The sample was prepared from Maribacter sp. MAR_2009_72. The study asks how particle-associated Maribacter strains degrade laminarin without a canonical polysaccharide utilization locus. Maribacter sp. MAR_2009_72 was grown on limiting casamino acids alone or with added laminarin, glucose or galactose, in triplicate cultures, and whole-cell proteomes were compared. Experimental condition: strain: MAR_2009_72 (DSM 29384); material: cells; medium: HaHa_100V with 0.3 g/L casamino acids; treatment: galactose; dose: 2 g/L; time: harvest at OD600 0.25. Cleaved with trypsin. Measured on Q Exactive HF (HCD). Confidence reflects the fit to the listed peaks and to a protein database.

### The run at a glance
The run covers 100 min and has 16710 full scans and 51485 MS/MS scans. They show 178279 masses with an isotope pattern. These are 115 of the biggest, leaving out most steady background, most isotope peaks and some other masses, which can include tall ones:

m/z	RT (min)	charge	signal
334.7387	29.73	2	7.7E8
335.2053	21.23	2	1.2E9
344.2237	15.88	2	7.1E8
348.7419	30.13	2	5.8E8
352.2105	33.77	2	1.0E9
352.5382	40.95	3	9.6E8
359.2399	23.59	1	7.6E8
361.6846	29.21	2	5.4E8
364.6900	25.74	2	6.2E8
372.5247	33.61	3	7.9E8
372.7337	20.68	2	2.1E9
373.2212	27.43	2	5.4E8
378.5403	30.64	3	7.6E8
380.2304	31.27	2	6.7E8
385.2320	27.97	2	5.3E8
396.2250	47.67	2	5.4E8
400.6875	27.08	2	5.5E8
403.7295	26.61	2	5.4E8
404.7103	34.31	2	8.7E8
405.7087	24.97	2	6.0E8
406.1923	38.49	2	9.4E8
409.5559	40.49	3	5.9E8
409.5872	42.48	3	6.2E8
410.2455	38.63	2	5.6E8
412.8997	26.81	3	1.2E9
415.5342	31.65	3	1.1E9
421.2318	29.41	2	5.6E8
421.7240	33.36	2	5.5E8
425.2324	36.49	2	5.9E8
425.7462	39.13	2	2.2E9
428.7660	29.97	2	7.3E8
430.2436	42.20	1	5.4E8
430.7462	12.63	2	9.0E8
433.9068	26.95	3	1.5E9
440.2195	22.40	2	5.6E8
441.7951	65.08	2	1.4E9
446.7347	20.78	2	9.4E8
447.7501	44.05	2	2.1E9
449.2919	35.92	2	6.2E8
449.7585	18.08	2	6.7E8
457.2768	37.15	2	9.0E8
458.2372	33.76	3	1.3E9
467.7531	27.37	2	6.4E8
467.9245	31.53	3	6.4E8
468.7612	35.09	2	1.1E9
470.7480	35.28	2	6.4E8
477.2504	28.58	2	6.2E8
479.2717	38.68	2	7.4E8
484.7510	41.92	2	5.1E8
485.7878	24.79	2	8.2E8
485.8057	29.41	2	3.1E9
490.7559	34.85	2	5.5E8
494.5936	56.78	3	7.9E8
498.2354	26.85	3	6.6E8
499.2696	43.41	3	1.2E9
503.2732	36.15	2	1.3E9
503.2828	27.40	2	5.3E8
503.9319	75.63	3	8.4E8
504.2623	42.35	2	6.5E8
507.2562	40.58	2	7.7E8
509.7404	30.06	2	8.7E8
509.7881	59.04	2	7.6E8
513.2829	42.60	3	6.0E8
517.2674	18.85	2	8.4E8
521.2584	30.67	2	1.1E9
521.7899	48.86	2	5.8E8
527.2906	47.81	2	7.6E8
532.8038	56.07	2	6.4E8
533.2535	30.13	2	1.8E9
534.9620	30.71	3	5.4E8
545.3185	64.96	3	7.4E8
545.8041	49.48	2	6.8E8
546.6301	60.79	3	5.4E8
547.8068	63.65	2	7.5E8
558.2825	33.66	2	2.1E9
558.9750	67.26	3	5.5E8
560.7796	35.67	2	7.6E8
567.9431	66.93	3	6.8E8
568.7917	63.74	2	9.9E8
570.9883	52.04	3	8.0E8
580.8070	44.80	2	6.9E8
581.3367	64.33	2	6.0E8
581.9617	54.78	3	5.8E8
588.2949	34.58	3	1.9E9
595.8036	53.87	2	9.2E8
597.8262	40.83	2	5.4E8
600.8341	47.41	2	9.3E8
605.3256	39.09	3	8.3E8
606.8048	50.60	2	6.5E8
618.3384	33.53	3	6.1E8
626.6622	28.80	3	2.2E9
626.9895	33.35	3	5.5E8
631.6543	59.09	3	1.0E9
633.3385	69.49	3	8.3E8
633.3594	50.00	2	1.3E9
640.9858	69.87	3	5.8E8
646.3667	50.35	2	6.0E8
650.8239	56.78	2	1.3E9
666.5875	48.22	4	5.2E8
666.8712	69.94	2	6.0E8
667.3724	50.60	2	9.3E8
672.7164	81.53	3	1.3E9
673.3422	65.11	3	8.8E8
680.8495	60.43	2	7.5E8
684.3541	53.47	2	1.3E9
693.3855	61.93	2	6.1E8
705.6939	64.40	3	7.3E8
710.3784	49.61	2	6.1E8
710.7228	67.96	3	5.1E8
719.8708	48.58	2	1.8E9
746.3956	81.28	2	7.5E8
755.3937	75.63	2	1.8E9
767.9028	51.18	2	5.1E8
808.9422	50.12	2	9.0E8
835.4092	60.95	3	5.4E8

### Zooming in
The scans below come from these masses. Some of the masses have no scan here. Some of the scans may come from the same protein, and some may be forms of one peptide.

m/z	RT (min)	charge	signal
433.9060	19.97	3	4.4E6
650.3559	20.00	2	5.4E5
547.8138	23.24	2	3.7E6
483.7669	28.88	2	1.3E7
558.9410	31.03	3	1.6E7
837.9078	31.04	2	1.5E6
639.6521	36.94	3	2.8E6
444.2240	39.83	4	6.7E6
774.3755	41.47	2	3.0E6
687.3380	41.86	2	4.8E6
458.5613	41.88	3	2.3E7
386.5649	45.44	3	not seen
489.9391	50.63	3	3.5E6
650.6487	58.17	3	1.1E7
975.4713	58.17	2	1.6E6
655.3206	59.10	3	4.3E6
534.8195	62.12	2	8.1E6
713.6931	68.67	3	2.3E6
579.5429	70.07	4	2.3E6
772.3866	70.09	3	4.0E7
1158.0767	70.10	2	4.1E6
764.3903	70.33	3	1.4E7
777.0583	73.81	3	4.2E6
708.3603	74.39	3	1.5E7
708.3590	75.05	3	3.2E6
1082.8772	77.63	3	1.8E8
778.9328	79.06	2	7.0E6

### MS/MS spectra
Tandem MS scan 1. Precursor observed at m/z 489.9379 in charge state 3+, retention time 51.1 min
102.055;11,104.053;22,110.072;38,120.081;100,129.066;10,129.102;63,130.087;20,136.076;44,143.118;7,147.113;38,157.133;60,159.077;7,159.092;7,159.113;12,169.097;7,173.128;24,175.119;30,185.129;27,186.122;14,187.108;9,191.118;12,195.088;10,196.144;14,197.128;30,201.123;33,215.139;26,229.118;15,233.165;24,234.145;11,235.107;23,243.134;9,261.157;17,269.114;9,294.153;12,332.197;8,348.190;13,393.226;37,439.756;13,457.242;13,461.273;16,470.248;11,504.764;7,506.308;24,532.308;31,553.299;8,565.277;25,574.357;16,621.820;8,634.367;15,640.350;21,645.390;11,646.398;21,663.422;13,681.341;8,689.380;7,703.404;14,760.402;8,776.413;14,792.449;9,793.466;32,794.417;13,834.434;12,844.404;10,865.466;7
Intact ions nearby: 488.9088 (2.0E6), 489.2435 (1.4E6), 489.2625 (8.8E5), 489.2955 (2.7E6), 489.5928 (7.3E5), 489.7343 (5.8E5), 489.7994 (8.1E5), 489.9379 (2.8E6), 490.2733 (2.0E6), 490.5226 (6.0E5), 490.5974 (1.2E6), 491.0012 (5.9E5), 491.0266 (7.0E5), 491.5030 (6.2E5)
Suggested sequence: HGVVLQMELLNSK
Reliability: very likely
Not ruled out: HGVVIQMELLNSK [long shot]
I/L variants: identical fragment masses.
Marked peaks (first sequence): y1-H2O (129.102); imm H (110.072); y1 (147.113); b4 (393.226); b5 (506.308); imm M (104.053); y1-NH3 (130.087); y4 (461.273); y5 (574.357); b6 (634.367); y6 (703.404); y3 (348.190); y7 (834.434); b3 (294.153); imm E (102.055); y2 (234.145); b2 (195.088)

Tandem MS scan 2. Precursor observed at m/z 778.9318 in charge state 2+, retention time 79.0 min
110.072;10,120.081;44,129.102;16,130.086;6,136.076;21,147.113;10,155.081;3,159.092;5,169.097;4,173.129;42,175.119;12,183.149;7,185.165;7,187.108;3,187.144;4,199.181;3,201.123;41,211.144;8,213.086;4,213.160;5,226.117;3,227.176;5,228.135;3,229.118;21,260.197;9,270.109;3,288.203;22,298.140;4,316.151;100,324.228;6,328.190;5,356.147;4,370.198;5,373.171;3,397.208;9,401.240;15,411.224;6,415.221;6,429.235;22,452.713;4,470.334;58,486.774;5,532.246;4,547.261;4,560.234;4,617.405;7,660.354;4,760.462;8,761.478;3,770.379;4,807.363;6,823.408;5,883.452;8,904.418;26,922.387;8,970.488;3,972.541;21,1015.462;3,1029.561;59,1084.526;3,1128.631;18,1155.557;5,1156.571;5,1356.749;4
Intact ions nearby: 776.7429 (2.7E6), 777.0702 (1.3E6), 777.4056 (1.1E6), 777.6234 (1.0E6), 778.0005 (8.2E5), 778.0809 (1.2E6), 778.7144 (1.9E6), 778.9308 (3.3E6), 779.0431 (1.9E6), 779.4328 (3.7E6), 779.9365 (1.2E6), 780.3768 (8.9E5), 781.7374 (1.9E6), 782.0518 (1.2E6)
Suggested sequence: SIDLVGPEEFPLLK
Reliability: near certain
Marked peaks: b3 (316.151); y9 (1029.561); y4 (470.334); imm F (120.081); a2 (173.129); b2 (201.123); b4 (429.235); ID internal (229.118); y8 (972.541); y10 (1128.631); y1-H2O (129.102); a4 (401.240); y1 (147.113); y2 (260.197); PL internal (211.144); y5 (617.405); LV-CO internal (185.165); PL-CO internal (183.149); PLL internal (324.228); b4-H2O (411.224); y1-NH3 (130.086); LV internal (213.160); LL internal (227.176); DLV internal (328.190); y8 2+ (486.774); b3-H2O (298.140); y12 (1356.749); PEE internal (356.147); GP internal (155.081); LL-CO internal (199.181)

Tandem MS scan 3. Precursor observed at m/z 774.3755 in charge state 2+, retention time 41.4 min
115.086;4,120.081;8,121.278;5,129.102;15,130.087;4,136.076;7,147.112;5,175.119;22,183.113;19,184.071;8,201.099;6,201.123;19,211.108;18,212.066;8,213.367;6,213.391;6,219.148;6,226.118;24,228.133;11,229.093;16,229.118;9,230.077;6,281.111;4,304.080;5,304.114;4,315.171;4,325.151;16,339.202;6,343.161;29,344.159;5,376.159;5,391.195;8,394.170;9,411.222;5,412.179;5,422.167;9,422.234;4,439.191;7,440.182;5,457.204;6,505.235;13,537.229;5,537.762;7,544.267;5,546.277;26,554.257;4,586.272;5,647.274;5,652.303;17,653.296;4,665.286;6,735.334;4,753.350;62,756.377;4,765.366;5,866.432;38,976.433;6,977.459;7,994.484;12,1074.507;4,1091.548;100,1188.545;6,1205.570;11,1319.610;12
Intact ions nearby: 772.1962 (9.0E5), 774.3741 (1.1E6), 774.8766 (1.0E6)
Suggested sequence: EVNNPQITFNTDR
Reliability: near certain
Marked peaks: y9 (1091.548); y6 (753.350); y7 (866.432); b3 (343.161); y9 2+ (546.277); PQ internal (226.118); y1 (175.119); a2 (201.123); b2-H2O (211.108); y5 (652.303); NN internal (229.093); b3-H2O (325.151); y4 (505.235); y8 (994.484); b2 (229.118); imm F (120.081); y3 (391.195); y9-NH3 2+ (537.762); b4-H2O (439.191); y8-NH3 (977.459); NN-CO internal (201.099); PQI internal (339.202); b6-NH3 (665.286); b4 (457.204); precursor-H2O 2+ (765.366); b4-NH3 (440.182); b5-NH3 (537.229); y9-NH3 (1074.507); y6-H2O (735.334); b5 (554.257); a3 (315.171)

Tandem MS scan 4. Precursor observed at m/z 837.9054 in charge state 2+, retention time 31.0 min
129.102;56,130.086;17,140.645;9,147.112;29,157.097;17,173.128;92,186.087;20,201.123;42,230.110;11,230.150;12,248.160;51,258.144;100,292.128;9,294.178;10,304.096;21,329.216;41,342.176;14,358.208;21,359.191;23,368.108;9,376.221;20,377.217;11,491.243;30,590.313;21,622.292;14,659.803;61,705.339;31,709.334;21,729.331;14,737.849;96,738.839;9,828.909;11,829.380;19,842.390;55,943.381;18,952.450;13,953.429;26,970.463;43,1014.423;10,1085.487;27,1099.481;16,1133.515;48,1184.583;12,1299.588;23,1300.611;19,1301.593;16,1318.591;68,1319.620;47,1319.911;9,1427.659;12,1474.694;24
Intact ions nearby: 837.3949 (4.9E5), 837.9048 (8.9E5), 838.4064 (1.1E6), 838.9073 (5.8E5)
Suggested sequence: SIGVGQYQHDVDQTK
Reliability: near certain
Marked peaks: b3 (258.144); y13 2+ (737.849); a2 (173.128); y11 (1318.591); y11 2+ (659.803); y1-H2O (129.102); y7 (842.390); y2 (248.160); y9 (1133.515); b9 (970.463); b2 (201.123); y6 (705.339); y4 (491.243); y1 (147.112); b10 (1085.487); b9-NH3 (953.429); y13 (1474.694); b12 (1299.588); y3-NH3 (359.191); y5 (590.313); y3-H2O (358.208); y12 2+ (709.334); GQ internal (186.087); y3 (376.221); precursor-NH3 2+ (829.380); y11-H2O (1300.611); GV internal (157.097); y1-NH3 (130.086); y11-NH3 (1301.593); y13-NH3 2+ (729.331); GVGQ internal (342.176); y10-H2O 2+ (622.292); b9-H2O (952.450); a3 (230.150); b11 (1184.583); b13 (1427.659); precursor-H2O 2+ (828.909); QY internal (292.128)

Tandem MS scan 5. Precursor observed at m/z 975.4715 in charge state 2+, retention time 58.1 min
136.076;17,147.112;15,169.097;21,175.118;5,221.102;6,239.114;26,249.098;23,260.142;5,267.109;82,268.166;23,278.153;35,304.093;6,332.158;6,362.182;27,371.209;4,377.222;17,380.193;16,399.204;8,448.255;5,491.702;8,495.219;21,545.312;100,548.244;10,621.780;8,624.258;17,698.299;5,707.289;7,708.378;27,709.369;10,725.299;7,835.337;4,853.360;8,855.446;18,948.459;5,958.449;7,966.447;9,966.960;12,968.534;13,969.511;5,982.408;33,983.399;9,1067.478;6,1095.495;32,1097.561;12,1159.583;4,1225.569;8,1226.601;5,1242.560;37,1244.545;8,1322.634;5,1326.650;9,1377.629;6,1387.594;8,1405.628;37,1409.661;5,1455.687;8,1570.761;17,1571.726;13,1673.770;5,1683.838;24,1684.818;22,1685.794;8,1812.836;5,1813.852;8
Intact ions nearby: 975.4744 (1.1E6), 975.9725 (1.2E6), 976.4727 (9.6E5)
Suggested sequence: HEIDETQEIFYPAVMK
Reliability: near certain
Marked peaks: y5 (545.312); b2 (267.109); b11 (1405.628); b10 (1242.560); y2 (278.153); b8 (982.408); b9 (1095.495); b3-H2O (362.182); y6 (708.378); a2 (239.114); y14 (1683.838); b2-H2O (249.098); PAV internal (268.166); PA internal (169.097); b4 (495.219); y7 (855.446); b5 (624.258); y3 (377.222); imm Y (136.076); y13 (1570.761); b3 (380.193); y1 (147.112); y8 (968.534); precursor-NH3 2+ (966.960); y9 (1097.561); b9 2+ (548.244); y11 (1326.650); precursor-H2O 2+ (966.447); PAVM internal (399.204); b10 2+ (621.780); b8 2+ (491.702); b11-H2O (1387.594); b7 (853.360); b6 (725.299); b6-H2O (707.289); YPA internal (332.158); a11 (1377.629); y4 (448.255); y2-H2O (260.142)

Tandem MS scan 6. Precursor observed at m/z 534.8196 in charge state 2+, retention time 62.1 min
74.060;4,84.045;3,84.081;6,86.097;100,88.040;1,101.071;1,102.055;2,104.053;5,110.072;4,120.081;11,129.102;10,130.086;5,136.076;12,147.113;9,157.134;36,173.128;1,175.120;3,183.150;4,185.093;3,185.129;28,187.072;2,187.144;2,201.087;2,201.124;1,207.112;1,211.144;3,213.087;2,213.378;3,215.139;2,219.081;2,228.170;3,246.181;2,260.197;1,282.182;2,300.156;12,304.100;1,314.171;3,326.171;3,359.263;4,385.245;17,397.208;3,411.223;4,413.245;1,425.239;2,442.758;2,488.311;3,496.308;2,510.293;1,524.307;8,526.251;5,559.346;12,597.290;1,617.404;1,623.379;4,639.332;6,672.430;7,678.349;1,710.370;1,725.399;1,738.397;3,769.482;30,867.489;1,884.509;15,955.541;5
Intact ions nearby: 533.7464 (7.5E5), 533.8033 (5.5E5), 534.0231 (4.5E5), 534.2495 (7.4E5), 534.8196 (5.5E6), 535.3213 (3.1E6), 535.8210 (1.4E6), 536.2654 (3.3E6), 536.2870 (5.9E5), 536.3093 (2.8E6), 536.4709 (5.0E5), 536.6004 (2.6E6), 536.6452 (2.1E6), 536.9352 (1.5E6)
Suggested sequence: LADPLAELVK
Reliability: near certain
Marked peaks: imm L/I (86.097); a2 (157.134); y7 (769.482); b2 (185.129); y7 2+ (385.245); y8 (884.509); b3 (300.156); y5 (559.346); y1-H2O (129.102); y1 (147.113); PLAEL internal (524.307); y6 (672.430); imm K-NH3 (84.081); y1-NH3 (130.086); y9 (955.541); PLAE internal (411.223); PL-CO internal (183.150); y3 (359.263); PLAELV internal (623.379); DP-CO internal (185.093); y4 (488.311); PL internal (211.144); LAE internal (314.171); imm E-H2O (84.045); y2-H2O (228.170); DPL internal (326.171); b4 (397.208); PLA internal (282.182); y8 2+ (442.758); y2 (246.181); DP internal (213.087); imm E (102.055); AD internal (187.072); AE internal (201.087); y8-NH3 (867.489); b5 (510.293); b7 (710.370); imm D (88.040)

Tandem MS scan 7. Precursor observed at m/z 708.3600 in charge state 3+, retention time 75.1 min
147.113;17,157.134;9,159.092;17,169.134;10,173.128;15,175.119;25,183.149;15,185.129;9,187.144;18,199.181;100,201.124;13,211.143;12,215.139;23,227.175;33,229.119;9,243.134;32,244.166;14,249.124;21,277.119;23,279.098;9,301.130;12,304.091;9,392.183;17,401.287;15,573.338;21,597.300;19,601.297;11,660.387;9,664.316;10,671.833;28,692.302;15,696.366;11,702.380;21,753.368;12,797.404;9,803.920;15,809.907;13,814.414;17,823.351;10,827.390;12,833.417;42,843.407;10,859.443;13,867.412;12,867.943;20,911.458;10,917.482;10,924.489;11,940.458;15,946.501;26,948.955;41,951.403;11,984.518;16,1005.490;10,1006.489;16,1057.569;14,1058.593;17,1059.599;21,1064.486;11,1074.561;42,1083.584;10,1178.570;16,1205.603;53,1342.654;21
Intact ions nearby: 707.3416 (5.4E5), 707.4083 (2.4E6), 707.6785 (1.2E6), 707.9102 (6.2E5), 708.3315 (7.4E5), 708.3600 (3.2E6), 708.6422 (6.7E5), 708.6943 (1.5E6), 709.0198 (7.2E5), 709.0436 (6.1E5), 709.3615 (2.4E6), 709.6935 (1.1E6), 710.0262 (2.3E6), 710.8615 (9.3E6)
Suggested sequence: LLYDIYHMQIMEGDIIR
Reliability: near certain
Marked peaks: a2 (199.181); y10 (1205.603); y7 (833.417); y9 (1074.561); y15 2+ (948.955); b2 (227.175); y11 2+ (671.833); y8 (946.501); y1 (175.119); y6 (702.380); y11 (1342.654); y5 (573.338); LYD internal (392.183); y3 (401.287); DI-CO internal (201.124); y13 2+ (809.907); YH internal (301.130); y12 2+ (753.368); y14 2+ (867.412); y16 2+ (1005.490); YD internal (279.098); DI internal (229.119)

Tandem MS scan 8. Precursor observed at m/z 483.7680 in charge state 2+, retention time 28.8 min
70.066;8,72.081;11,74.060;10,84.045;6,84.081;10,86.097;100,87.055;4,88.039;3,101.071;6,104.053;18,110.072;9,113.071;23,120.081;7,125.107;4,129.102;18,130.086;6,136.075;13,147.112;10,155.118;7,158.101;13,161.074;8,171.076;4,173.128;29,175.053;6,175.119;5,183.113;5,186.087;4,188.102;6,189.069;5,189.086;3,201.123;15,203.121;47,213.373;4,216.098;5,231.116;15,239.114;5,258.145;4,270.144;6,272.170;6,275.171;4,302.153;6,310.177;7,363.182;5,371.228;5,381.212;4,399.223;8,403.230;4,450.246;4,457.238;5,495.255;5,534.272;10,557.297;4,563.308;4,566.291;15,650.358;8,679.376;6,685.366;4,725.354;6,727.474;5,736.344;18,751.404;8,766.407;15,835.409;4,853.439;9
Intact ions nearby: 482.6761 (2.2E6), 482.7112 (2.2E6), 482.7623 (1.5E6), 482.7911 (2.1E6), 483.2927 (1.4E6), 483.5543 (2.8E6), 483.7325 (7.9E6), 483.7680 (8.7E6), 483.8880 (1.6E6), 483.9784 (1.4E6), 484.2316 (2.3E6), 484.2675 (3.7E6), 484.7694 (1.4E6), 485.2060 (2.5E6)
Suggested sequence: LSSLANAYK
Reliability: near certain
Marked peaks: imm L/I (86.097); a2 (173.128); y1-H2O (129.102); y5 (566.291); b2 (201.123); y7 (766.407); imm Y (136.075); imm K-NH3 (84.081); y1 (147.112); y8 (853.439); y2 (310.177); b3-H2O (270.144); y6 (679.376); y1-NH3 (130.086); b2-H2O (183.113); y4 (495.255); y3 (381.212); imm N (87.055)

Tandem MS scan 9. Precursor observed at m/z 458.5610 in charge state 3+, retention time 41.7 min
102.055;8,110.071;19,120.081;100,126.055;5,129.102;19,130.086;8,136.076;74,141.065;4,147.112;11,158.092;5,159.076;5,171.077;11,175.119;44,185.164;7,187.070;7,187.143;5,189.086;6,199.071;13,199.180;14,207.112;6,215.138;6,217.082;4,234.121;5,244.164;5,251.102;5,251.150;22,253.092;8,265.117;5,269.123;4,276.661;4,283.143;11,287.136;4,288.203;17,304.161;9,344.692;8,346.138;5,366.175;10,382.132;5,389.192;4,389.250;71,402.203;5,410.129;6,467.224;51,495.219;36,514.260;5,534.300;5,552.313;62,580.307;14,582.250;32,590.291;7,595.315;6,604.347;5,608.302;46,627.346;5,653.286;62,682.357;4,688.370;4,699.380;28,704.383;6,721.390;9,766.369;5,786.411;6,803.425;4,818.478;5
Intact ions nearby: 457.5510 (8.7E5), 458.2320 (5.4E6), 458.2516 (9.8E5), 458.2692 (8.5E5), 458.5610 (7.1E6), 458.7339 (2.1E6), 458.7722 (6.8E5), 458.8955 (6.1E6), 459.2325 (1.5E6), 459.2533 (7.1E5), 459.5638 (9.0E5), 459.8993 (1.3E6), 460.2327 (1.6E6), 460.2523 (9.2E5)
Suggested sequence: LHDELIADYER
Reliability: near certain
Marked peaks: imm Y (136.076); y5 (653.286); y3 (467.224); b5 (608.302); y1 (175.119); b4 (495.219); y4 (582.250); b2 (251.150); imm H (110.071); a5 (580.307); b3 (366.175); b6 (721.390); y2 (304.161); HD internal (253.092); imm E (102.055); b5-H2O (590.291); AD internal (187.070); y6 (766.369); AD-CO internal (159.076); HDE internal (382.132); y1-NH3 (158.092); y2-NH3 (287.136)

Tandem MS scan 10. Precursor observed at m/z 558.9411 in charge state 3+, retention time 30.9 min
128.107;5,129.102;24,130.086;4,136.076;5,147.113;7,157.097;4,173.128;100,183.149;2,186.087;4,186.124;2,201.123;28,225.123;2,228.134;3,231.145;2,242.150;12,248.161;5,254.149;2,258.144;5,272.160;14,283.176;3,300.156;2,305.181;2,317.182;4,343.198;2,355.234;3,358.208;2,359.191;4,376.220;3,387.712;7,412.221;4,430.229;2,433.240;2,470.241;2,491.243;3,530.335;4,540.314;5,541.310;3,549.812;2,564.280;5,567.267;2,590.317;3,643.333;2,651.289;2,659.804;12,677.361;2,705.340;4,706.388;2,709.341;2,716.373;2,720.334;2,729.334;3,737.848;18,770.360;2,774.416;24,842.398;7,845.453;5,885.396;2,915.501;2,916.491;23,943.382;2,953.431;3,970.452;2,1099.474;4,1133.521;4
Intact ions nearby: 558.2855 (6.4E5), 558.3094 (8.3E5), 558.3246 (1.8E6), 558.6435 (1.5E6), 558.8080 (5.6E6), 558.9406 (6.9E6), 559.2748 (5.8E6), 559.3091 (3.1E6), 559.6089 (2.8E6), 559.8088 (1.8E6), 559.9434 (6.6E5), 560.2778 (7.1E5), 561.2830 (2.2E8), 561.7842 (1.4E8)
Same neutral mass as scan 4, in a different charge state and at about the same time. Recurring here: scan 4's y4, y5, y6, y7, y9, y11 2+, y12 2+ and y13 2+.
Suggested sequence: SIGVGQYQHDVDQTK
Reliability: near certain
Marked peaks: a2 (173.128); b2 (201.123); y1-H2O (129.102); y13 2+ (737.848); y11 2+ (659.804); y7 (842.398); y1 (147.113); b3 (258.144); imm Y (136.076); y2 (248.161); y3-NH3 (359.191); y1-NH3 (130.086); GV internal (157.097); y6 (705.340); y9 (1133.521); GQ internal (186.087); y13-NH3 2+ (729.334); y4 (491.243); y5 (590.317); y3 (376.220); y12 2+ (709.341); y9 2+ (567.267); y11-NH3 2+ (651.289); y8 (970.452); y3-H2O (358.208)
Probable co-eluting peptide: TVAAPIMQTGK (2+), giving b3 (272.160); y3 (305.181); b4 (343.198); y4 (433.240); y5 (564.280); y6 (677.361); y7 (774.416); y8 (845.453); y9 (916.491)

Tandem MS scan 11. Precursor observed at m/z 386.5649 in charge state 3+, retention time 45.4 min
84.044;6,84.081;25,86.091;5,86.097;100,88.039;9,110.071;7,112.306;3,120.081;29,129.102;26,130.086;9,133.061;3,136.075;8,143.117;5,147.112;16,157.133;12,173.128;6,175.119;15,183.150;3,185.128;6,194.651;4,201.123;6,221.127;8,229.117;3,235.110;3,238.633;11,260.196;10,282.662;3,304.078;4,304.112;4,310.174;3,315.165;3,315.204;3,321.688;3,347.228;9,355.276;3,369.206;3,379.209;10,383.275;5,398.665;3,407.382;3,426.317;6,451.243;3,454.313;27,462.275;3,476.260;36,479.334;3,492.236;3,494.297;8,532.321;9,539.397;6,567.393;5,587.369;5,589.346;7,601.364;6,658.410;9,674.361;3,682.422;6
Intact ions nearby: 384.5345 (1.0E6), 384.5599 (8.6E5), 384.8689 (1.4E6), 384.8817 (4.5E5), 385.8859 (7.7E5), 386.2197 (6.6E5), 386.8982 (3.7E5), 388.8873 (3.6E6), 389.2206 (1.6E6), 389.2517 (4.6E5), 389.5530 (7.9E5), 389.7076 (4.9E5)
Suggested sequence: RILAIDPGFR
Reliability: near certain
Marked peaks: imm L/I (86.097); y4 (476.260); imm F (120.081); b4 (454.313); y1 (175.119); LA-CO internal (157.133); y4 2+ (238.633); y3 (379.209); imm D (88.039); LA internal (185.128); ID-CO internal (201.123); a4 (426.317); a5 (539.397); b6 (682.422); b5 (567.393); b3 (383.275); ID internal (229.117); a3 (355.276)

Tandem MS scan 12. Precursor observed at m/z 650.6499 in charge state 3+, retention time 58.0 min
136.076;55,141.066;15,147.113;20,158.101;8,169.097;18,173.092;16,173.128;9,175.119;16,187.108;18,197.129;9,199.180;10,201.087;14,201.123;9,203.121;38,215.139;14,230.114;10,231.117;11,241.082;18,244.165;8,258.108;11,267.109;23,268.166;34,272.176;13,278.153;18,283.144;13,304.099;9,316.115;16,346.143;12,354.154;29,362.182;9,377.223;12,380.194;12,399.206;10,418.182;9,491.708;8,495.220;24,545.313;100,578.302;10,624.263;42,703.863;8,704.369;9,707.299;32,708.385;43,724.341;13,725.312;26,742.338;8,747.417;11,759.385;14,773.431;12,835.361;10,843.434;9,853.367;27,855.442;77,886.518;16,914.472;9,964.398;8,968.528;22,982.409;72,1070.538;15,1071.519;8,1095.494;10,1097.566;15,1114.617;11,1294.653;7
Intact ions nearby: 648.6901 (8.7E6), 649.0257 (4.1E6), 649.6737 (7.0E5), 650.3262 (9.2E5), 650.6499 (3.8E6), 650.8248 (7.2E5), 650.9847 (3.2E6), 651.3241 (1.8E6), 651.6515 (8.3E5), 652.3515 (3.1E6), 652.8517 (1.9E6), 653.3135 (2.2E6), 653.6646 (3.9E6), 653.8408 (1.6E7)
Same neutral mass as scan 5, in a different charge state and at about the same time. Shared peaks include that scan's y1, y2, y3, y5, y6, y7, y8 and y9.
Suggested sequence: HEIDETQEIFYPAVMK
Reliability: near certain
Marked peaks: y5 (545.313); y7 (855.442); b8 (982.409); imm Y (136.076); y6 (708.385); b5 (624.263); VM-CO internal (203.121); PAV internal (268.166); b6-H2O (707.299); b6-H2O 2+ (354.154); b7 (853.367); b6 (725.312); b4 (495.220); b2 (267.109); y8 (968.528); y1 (147.113); y2 (278.153); PA internal (169.097); y9 (1097.566); y3 (377.223); b3 (380.194); VM internal (231.117); QE internal (258.108); TQ internal (230.114); b9 (1095.494); PAVM internal (399.206); b7-H2O (835.361); b3-H2O (362.182); b7-H2O 2+ (418.182); b8-H2O (964.398); b8 2+ (491.708)

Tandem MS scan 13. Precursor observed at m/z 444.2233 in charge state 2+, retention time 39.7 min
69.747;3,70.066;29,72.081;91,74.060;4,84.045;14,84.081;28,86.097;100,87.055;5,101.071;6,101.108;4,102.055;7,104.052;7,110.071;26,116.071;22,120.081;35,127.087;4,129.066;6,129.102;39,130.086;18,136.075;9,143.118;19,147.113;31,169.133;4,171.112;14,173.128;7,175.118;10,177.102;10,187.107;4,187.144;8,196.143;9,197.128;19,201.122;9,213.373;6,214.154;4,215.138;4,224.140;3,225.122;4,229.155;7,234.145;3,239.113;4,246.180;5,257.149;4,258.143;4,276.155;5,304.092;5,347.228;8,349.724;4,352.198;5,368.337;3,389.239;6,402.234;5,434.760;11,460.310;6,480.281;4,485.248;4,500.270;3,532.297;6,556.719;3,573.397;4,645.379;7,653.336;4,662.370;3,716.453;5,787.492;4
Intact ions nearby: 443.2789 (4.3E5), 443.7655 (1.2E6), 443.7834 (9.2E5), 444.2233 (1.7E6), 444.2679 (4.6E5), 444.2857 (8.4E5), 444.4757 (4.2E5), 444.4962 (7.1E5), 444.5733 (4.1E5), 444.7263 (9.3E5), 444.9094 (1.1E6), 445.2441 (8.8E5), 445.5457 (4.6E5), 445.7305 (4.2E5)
Suggested sequence: unassigned

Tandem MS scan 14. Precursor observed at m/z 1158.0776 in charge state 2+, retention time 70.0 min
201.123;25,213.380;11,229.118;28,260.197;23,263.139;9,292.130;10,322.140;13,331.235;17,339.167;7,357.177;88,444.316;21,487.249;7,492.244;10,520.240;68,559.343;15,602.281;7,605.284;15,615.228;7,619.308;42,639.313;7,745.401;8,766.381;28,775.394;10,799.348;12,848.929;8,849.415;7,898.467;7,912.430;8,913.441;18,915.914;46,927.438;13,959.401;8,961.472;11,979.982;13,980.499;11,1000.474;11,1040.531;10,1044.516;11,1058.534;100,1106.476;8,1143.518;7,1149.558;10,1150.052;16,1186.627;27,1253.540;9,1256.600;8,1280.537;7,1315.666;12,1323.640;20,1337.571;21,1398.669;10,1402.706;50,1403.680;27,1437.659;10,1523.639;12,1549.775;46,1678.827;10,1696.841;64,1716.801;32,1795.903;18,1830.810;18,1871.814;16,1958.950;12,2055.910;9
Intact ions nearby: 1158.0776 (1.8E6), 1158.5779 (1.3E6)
Suggested sequence: DLQYVFFSEKPSEADDLAIK
Reliability: near certain
Marked peaks: y10 (1058.534); b3 (357.177); b4 (520.240); y15 (1696.841); y13 (1402.706); y14 (1549.775); b5 (619.308); b6 (766.381); b2 (229.118); y11 (1186.627); a2 (201.123); y2 (260.197); y4 (444.316); b7 (913.441); y16 (1795.903); y3 (331.235); b16 (1871.814); precursor-NH3 2+ isotope (1150.052); y5 (559.343); y17 2+ (979.982); y17 (1958.950); y12 (1315.666); b8 (1000.474); y9 (961.472); a4 (492.244); QY internal (292.130); y10-H2O (1040.531); precursor-NH3 2+ (1149.558); y15-H2O (1678.827); y14 2+ (775.394); YV internal (263.139); y7 (745.401); y15 2+ (848.929); b3-H2O (339.167); PSEADD internal (615.228); b5-NH3 (602.281); y16 2+ (898.467)

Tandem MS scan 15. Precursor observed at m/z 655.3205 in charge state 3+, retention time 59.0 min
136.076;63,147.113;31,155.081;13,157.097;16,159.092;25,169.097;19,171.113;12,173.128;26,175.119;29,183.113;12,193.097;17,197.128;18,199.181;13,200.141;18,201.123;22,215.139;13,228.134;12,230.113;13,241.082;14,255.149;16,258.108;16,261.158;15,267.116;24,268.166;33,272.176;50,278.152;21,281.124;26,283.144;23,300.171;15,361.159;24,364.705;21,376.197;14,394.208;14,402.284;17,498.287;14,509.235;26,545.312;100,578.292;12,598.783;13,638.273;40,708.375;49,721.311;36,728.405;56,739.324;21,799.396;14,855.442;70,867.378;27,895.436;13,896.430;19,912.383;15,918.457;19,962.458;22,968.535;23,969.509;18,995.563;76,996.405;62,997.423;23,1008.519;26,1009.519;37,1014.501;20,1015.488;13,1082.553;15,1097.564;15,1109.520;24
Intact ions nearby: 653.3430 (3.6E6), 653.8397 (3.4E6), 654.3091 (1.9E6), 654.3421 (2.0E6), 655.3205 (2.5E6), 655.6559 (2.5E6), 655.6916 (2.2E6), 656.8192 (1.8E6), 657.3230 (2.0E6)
Against scan 5, this peptide measures about 14.01 Da heavier. Recurring here: scan 5's y1, y2, y5, y6, y7, y8 and y9. Shifted by that mass: scan 5's b2 to 281.124, b3 to 394.208, b4 to 509.235, b5 to 638.273, b6 to 739.324.
Suggested sequence: HE(+14.02)IDETQEIFYPAVMK
Reliability: very likely
Marked peaks: y5 (545.312); y7 (855.442); imm Y (136.076); y6 (708.375); b5 (638.273); b6-H2O (721.311); PAV internal (268.166); y1 (147.113); b7 (867.378); b2 (281.124); b4 (509.235); b6-H2O 2+ (361.159); b9 (1109.520); y8 (968.535); y2 (278.152); b6 (739.324); y9 (1097.564); b3 (394.208); b3-H2O (376.197)

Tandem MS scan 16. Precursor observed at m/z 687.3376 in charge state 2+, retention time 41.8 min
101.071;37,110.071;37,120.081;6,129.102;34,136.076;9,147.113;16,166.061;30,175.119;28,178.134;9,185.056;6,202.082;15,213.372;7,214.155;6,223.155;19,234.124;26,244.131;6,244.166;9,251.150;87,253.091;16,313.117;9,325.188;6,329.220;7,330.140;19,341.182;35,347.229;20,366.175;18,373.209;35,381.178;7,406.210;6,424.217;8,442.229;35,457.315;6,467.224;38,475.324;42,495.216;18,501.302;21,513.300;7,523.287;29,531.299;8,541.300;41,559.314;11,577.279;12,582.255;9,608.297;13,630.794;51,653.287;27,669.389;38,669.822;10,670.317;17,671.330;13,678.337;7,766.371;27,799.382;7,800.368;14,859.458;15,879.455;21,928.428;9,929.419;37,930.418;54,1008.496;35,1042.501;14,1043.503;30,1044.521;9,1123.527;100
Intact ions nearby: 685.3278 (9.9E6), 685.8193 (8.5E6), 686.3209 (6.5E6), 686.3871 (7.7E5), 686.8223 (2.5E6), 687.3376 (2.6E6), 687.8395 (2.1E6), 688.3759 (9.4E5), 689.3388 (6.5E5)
Same neutral mass as scan 9, at another charge and at about the same time. Shared peaks include that scan's b3, b4, b5, y1, y3, y4, y5 and y6.
Suggested sequence: LHDELIADYER
Reliability: near certain
Marked peaks: y9 (1123.527); b2 (251.150); y10 2+ (630.794); y3 (467.224); imm H (110.071); y8 (1008.496); y1 (175.119); y5 (653.287); y6 (766.371); y7 (879.455); a2 (223.155); b4 (495.216); b3 (366.175); b5 (608.297); y4 (582.255); imm Y (136.076); precursor-H2O 2+ (678.337)

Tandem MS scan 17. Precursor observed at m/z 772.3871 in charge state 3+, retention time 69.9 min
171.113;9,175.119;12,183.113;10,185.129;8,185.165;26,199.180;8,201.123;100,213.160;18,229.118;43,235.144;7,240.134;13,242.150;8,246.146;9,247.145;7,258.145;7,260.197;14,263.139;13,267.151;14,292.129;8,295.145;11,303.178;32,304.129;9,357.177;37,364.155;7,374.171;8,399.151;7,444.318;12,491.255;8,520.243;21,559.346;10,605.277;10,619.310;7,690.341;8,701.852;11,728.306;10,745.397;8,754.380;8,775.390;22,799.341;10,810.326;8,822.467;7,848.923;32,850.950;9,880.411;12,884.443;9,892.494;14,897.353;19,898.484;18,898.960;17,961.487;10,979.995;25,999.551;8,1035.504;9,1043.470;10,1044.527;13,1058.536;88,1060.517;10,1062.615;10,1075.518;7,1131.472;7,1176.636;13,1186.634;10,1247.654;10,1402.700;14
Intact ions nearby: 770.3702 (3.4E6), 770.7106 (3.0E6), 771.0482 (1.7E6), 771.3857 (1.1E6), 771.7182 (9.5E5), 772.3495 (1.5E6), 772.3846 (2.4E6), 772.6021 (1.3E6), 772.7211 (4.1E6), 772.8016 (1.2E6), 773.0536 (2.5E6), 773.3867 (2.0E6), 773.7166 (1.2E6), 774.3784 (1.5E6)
Same neutral mass as scan 14, in a different charge state and at about the same time. Shared peaks include scan 14's y5, y9, y10, y11, y13, y14 2+, y15 2+ and y17 2+.
Suggested sequence: DLQYVFFSEKPSEADDLAIK
Reliability: near certain
Marked peaks: a2 (201.123); y10 (1058.536); b2 (229.118); b3 (357.177); y15 2+ (848.923); y17 2+ (979.995); y14 2+ (775.390); b4 (520.243); y13 (1402.700); y2 (260.197); FF-CO internal (267.151); YV internal (263.139); EK-H2O internal (240.134); y4 (444.318); y13 2+ (701.852); FF internal (295.145); y11 (1186.634); y9 (961.487); y5 (559.346); y18-NH3 2+ (1035.504); QY internal (292.129); LA internal (185.129); LQ internal (242.150); EK internal (258.145); b5 (619.310); YV-CO internal (235.144); VF internal (247.145)

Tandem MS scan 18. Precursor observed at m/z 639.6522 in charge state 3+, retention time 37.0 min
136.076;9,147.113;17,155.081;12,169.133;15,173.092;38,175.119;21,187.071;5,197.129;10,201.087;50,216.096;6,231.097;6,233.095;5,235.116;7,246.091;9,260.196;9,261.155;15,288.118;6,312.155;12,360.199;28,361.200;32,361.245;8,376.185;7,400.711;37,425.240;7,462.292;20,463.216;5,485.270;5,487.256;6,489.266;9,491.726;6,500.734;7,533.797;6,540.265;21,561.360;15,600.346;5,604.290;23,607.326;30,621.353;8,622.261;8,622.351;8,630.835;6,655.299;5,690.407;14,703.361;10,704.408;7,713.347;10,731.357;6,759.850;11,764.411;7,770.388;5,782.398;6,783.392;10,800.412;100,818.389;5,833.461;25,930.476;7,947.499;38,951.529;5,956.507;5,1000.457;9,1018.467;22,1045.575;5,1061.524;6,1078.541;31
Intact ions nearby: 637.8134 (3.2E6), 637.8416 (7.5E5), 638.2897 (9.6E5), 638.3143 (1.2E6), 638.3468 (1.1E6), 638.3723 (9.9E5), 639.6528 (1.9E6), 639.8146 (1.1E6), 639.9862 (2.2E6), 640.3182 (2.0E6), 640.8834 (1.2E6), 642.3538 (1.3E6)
Suggested sequence: EAKTETATEGVPVDLDNK
Reliability: near certain
Marked peaks: y7 (800.412); b2 (201.087); a2 (173.092); y7 2+ (400.711); y5 (604.290); b10 (1018.467); PVDLD internal (540.265); y1 (147.113); y2 (261.155); VP-CO internal (169.133); b3-NH3 (312.155); VP internal (197.129); y6 (703.361); y7-NH3 (783.392); b7-H2O (713.347); y4 (489.266); b10-H2O (1000.457); y3 (376.185); PVDL internal (425.240); b10-H2O 2+ (500.734); TE internal (231.097); TEG internal (288.118); y7-H2O (782.398); b7 (731.357); y9 (956.507); EG internal (187.071)

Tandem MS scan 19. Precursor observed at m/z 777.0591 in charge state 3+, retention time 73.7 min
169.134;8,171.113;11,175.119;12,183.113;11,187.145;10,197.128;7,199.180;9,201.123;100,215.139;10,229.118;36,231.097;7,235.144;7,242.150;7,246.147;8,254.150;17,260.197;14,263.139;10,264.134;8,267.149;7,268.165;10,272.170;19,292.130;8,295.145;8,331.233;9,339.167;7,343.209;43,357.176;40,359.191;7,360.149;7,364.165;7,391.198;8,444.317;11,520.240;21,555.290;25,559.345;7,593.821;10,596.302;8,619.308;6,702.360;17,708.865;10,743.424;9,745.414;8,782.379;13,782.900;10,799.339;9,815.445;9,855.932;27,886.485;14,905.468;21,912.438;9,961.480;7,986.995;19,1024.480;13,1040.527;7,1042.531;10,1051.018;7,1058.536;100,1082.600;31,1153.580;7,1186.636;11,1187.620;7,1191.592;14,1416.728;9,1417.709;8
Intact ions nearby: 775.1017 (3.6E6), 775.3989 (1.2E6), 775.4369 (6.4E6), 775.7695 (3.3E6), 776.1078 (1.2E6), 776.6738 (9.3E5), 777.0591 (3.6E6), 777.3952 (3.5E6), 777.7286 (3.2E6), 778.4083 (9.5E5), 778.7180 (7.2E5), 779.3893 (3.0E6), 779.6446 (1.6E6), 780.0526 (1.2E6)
Compared with scan 14, the neutral mass is about 14.01 Da heavier. Shared peaks include scan 14's y2, y3, y4, y5, y7, y9, y10 and y11. Moved by the same mass, divided by the ion's charge: that scan's y13 to 1416.728, y15 2+ to 855.932, y16 2+ to 905.468, y17 2+ to 986.995.
Suggested sequence: DLQYVFFSE(+14.02)KPSEADDLAIK
Reliability: very likely
Marked peaks: a2 (201.123); y10 (1058.536); b3 (357.176); b2 (229.118); y15 2+ (855.932); y16 2+ (905.468); b4 (520.240); y17 2+ (986.995); y2 (260.197); y4 (444.317); y11 (1186.636); y13 2+ (708.865); YV internal (263.139); y11 2+ (593.821); y13 (1416.728); y3 (331.233); y7 (745.414); QYV internal (391.198); QY internal (292.130); QY-CO internal (264.134); FF internal (295.145); y9 (961.480); SE(+14.02) internal (231.097); FF-CO internal (267.149); y18 2+ (1051.018); y5 (559.345); y10-H2O (1040.527); YV-CO internal (235.144); LQ internal (242.150); b3-H2O (339.167); SE(+14.02)K internal (359.191); b5 (619.308)

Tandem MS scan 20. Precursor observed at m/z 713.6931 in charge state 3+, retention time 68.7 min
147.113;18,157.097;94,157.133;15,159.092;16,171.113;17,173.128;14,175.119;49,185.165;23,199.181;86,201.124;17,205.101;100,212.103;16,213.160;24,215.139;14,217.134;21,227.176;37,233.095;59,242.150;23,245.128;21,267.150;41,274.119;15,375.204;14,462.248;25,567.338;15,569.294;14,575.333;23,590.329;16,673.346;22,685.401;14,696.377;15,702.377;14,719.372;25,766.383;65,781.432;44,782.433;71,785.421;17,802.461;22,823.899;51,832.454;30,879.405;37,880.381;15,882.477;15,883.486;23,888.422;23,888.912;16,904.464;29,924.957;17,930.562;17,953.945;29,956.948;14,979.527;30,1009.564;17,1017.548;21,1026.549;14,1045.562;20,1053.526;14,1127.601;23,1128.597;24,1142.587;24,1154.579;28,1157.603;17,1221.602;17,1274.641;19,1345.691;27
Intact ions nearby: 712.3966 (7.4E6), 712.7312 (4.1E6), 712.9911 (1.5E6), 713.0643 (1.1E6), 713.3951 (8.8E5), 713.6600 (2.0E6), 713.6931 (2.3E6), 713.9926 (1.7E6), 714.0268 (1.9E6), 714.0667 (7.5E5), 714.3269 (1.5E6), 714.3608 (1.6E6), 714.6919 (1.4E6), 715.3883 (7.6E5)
Against scan 7, the neutral mass is about 16.00 Da heavier. Shared peaks include scan 7's b2, y1 and y6. Moved by the same mass, divided by the ion's charge: that scan's y10 to 1221.602, y15 2+ to 956.948.
Suggested sequence: LLYDIYHMQIM(+15.99)EGDIIR
Reliability: likely
Not ruled out: LLYDIYHM(+15.99)QIMEGDIIR [long shot]
These differ only in where the modification sits.
Marked peaks (first sequence): a2 (199.181); y1 (175.119); b2 (227.176); y15-CH4SO 2+ (924.957); y7-CH4SO (785.421); y10-CH4SO (1157.603); y10 (1221.602); y15 2+ (956.948); y6 (702.377)
Probable co-eluting peptide: TMMEDWANDDKNLLTWR (3+), giving b2 (233.095); y3 (462.248); y4 (575.333); y6 (802.461); y10 (1274.641); y11 (1345.691)

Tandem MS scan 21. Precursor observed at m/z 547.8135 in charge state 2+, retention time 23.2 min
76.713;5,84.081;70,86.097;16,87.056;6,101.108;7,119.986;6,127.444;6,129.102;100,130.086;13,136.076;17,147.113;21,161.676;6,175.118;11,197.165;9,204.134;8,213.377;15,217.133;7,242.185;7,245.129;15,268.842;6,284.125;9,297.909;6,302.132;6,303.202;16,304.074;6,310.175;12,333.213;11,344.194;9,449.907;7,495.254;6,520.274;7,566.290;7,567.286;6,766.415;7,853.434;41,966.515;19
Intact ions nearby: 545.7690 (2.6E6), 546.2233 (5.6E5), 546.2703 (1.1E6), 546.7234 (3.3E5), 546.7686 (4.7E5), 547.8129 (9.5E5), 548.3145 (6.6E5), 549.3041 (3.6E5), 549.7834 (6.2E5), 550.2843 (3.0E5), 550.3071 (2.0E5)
Compared with scan 8, the neutral mass is about 128.09 Da heavier. Recurring here: that scan's y1, y2, y4, y5, y7 and y8.
Suggested sequence: KLSSLANAYK
Reliability: near certain
Marked peaks: y1-H2O (129.102); imm K-NH3 (84.081); y8 (853.434); y1 (147.113); y9 (966.515); imm Y (136.076); imm L/I (86.097); y1-NH3 (130.086); y2 (310.175); y5 (566.290); a1 (101.108); y7 (766.415); b2 (242.185); y4 (495.254); imm N (87.056)

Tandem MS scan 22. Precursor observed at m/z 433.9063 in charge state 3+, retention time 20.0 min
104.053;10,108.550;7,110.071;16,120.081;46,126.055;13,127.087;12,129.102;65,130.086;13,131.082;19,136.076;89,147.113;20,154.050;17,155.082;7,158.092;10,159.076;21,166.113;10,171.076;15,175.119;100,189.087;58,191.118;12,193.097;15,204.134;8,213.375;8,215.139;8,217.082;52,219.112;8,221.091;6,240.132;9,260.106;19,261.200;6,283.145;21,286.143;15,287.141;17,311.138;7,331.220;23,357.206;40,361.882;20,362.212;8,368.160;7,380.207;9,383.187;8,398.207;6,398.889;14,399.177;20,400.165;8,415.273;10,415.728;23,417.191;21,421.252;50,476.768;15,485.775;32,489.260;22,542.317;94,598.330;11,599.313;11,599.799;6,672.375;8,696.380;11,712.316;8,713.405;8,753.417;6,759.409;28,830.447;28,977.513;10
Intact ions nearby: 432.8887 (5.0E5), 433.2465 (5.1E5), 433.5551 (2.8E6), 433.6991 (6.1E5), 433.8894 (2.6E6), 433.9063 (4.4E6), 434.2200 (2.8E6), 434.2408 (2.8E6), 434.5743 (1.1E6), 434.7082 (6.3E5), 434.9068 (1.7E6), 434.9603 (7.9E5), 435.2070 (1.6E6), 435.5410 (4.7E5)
Suggested sequence: SELEKPGLDRR
Reliability: near certain
Marked peaks: y1 (175.119); y9 2+ (542.317); a2 (189.087); b2 (217.082); y7 2+ (421.252); y6 2+ (357.206); y8 2+ (485.775); y2 (331.220); y9 3+ (361.882); y8-H2O 2+ (476.768); y10-NH3 2+ (598.330); y6-NH3 (696.380); y2 2+ (166.113); y1-NH3 (158.092); y6 (713.405)
Probable co-eluting peptide: TGYFASNRPTGK (3+), giving y1 (147.113); b2 (159.076); y2 (204.134); y6 (672.375); y7 (759.409); y8 (830.447); y9 (977.513)

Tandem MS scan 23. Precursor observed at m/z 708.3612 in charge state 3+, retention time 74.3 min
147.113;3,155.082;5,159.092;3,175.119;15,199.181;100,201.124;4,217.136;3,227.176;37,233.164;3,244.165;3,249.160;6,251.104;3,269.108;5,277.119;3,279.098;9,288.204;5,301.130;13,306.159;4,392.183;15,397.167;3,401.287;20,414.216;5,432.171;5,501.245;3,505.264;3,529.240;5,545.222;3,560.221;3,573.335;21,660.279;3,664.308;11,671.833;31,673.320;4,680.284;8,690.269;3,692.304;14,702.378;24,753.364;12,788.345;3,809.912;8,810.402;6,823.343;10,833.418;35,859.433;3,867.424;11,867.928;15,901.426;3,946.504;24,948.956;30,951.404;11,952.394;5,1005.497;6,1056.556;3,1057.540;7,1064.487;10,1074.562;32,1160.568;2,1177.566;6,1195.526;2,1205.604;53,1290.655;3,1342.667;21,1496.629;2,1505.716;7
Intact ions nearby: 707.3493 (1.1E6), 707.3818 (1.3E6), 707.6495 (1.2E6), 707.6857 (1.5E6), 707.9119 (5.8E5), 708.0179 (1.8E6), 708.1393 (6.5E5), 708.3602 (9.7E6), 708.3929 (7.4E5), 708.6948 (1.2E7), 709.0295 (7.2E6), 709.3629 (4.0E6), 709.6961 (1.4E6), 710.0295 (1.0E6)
The same precursor as scan 7. Recurring here: scan 7's y10, y11, y11 2+, y12 2+, y13 2+, y14 2+, y15 2+ and y16 2+.
Suggested sequence: LLYDIYHMQIMEGDIIR
Reliability: near certain
Marked peaks: a2 (199.181); y10 (1205.604); b2 (227.176); y7 (833.418); y9 (1074.562); y11 2+ (671.833); y15 2+ (948.956); y6 (702.378); y8 (946.504); y11 (1342.667); y5 (573.335); y3 (401.287); y1 (175.119); LYD internal (392.183); y14 2+ isotope (867.928); YH internal (301.130); y12 2+ (753.364); y14 2+ (867.424); YD internal (279.098); y13 2+ (809.912); y9-NH3 (1057.540); y12 (1505.716); y16 2+ (1005.497); b9 (1177.566); IYH internal (414.216); HM internal (269.108); DIYH internal (529.240); y2 (288.204); YHM internal (432.171); HMQ internal (397.167); b10 (1290.655); b4 (505.264); y9-H2O (1056.556); YD-CO internal (251.104)

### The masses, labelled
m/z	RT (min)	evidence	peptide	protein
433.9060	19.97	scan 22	SELEKPGLDRR	S1 motif domain-containing protein (A0ABY0UV54)
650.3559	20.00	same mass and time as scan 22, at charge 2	SELEKPGLDRR	S1 motif domain-containing protein (A0ABY0UV54)
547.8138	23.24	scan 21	KLSSLANAYK	S1 motif domain-containing protein (A0ABY0UV54)
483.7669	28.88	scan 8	LSSLANAYK	S1 motif domain-containing protein (A0ABY0UV54)
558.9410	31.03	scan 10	SIGVGQYQHDVDQTK	a variant or close relative of S1 motif domain-containing protein (A0ABY0UV54)
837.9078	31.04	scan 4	SIGVGQYQHDVDQTK	a variant or close relative of S1 motif domain-containing protein (A0ABY0UV54)
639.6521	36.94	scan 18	EAKTETATEGVPVDLDNK	-
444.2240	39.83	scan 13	unknown	-
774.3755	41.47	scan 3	EVNNPQITFNTDR	-
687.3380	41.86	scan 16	LHDELIADYER	Hydroxypyruvate isomerase (A0A1H4J4Z6)
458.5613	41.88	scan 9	LHDELIADYER	Hydroxypyruvate isomerase (A0A1H4J4Z6)
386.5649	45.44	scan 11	RILAIDPGFR	S1 motif domain-containing protein (A0ABY0UV54)
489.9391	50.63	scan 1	HGVVLQMELLNSK	Hydroxypyruvate isomerase (A0A1H4J4Z6)
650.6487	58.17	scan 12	HEIDETQEIFYPAVMK	Hydroxypyruvate isomerase (A0A1H4J4Z6)
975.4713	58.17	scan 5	HEIDETQEIFYPAVMK	Hydroxypyruvate isomerase (A0A1H4J4Z6)
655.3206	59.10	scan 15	HE(+14.02)IDETQEIFYPAVMK	Hydroxypyruvate isomerase (A0A1H4J4Z6)
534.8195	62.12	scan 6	LADPLAELVK	S1 motif domain-containing protein (A0ABY0UV54)
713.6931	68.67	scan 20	LLYDIYHMQIM(+15.99)EGDIIR (site uncertain)	Hydroxypyruvate isomerase (A0A1H4J4Z6)
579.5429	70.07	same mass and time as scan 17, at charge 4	DLQYVFFSEKPSEADDLAIK	-
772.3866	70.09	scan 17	DLQYVFFSEKPSEADDLAIK	-
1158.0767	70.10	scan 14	DLQYVFFSEKPSEADDLAIK	-
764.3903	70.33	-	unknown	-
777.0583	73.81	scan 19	DLQYVFFSE(+14.02)KPSEADDLAIK	-
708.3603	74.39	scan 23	LLYDIYHMQIMEGDIIR	Hydroxypyruvate isomerase (A0A1H4J4Z6)
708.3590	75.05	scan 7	LLYDIYHMQIMEGDIIR	Hydroxypyruvate isomerase (A0A1H4J4Z6)
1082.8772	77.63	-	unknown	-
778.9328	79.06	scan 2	SIDLVGPEEFPLLK	Hydroxypyruvate isomerase (A0A1H4J4Z6)

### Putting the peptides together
- Scans 1, 2, 5, 7, 9, 12, 15, 16, 20 and 23: 5 peptides of Hydroxypyruvate isomerase (SAMN05192540_0121, A0A1H4J4Z6, Maribacter dokdonensis). These scans cover residues 68-81, 106-116, 162-174, 202-218 and 239-254 of its 289 residues.
- Scans 4, 6, 8, 10, 11, 21 and 22: 6 peptides of S1 motif domain-containing protein (SAMN05192545_3075, A0ABY0UV54, Maribacter dokdonensis) or of its close relatives.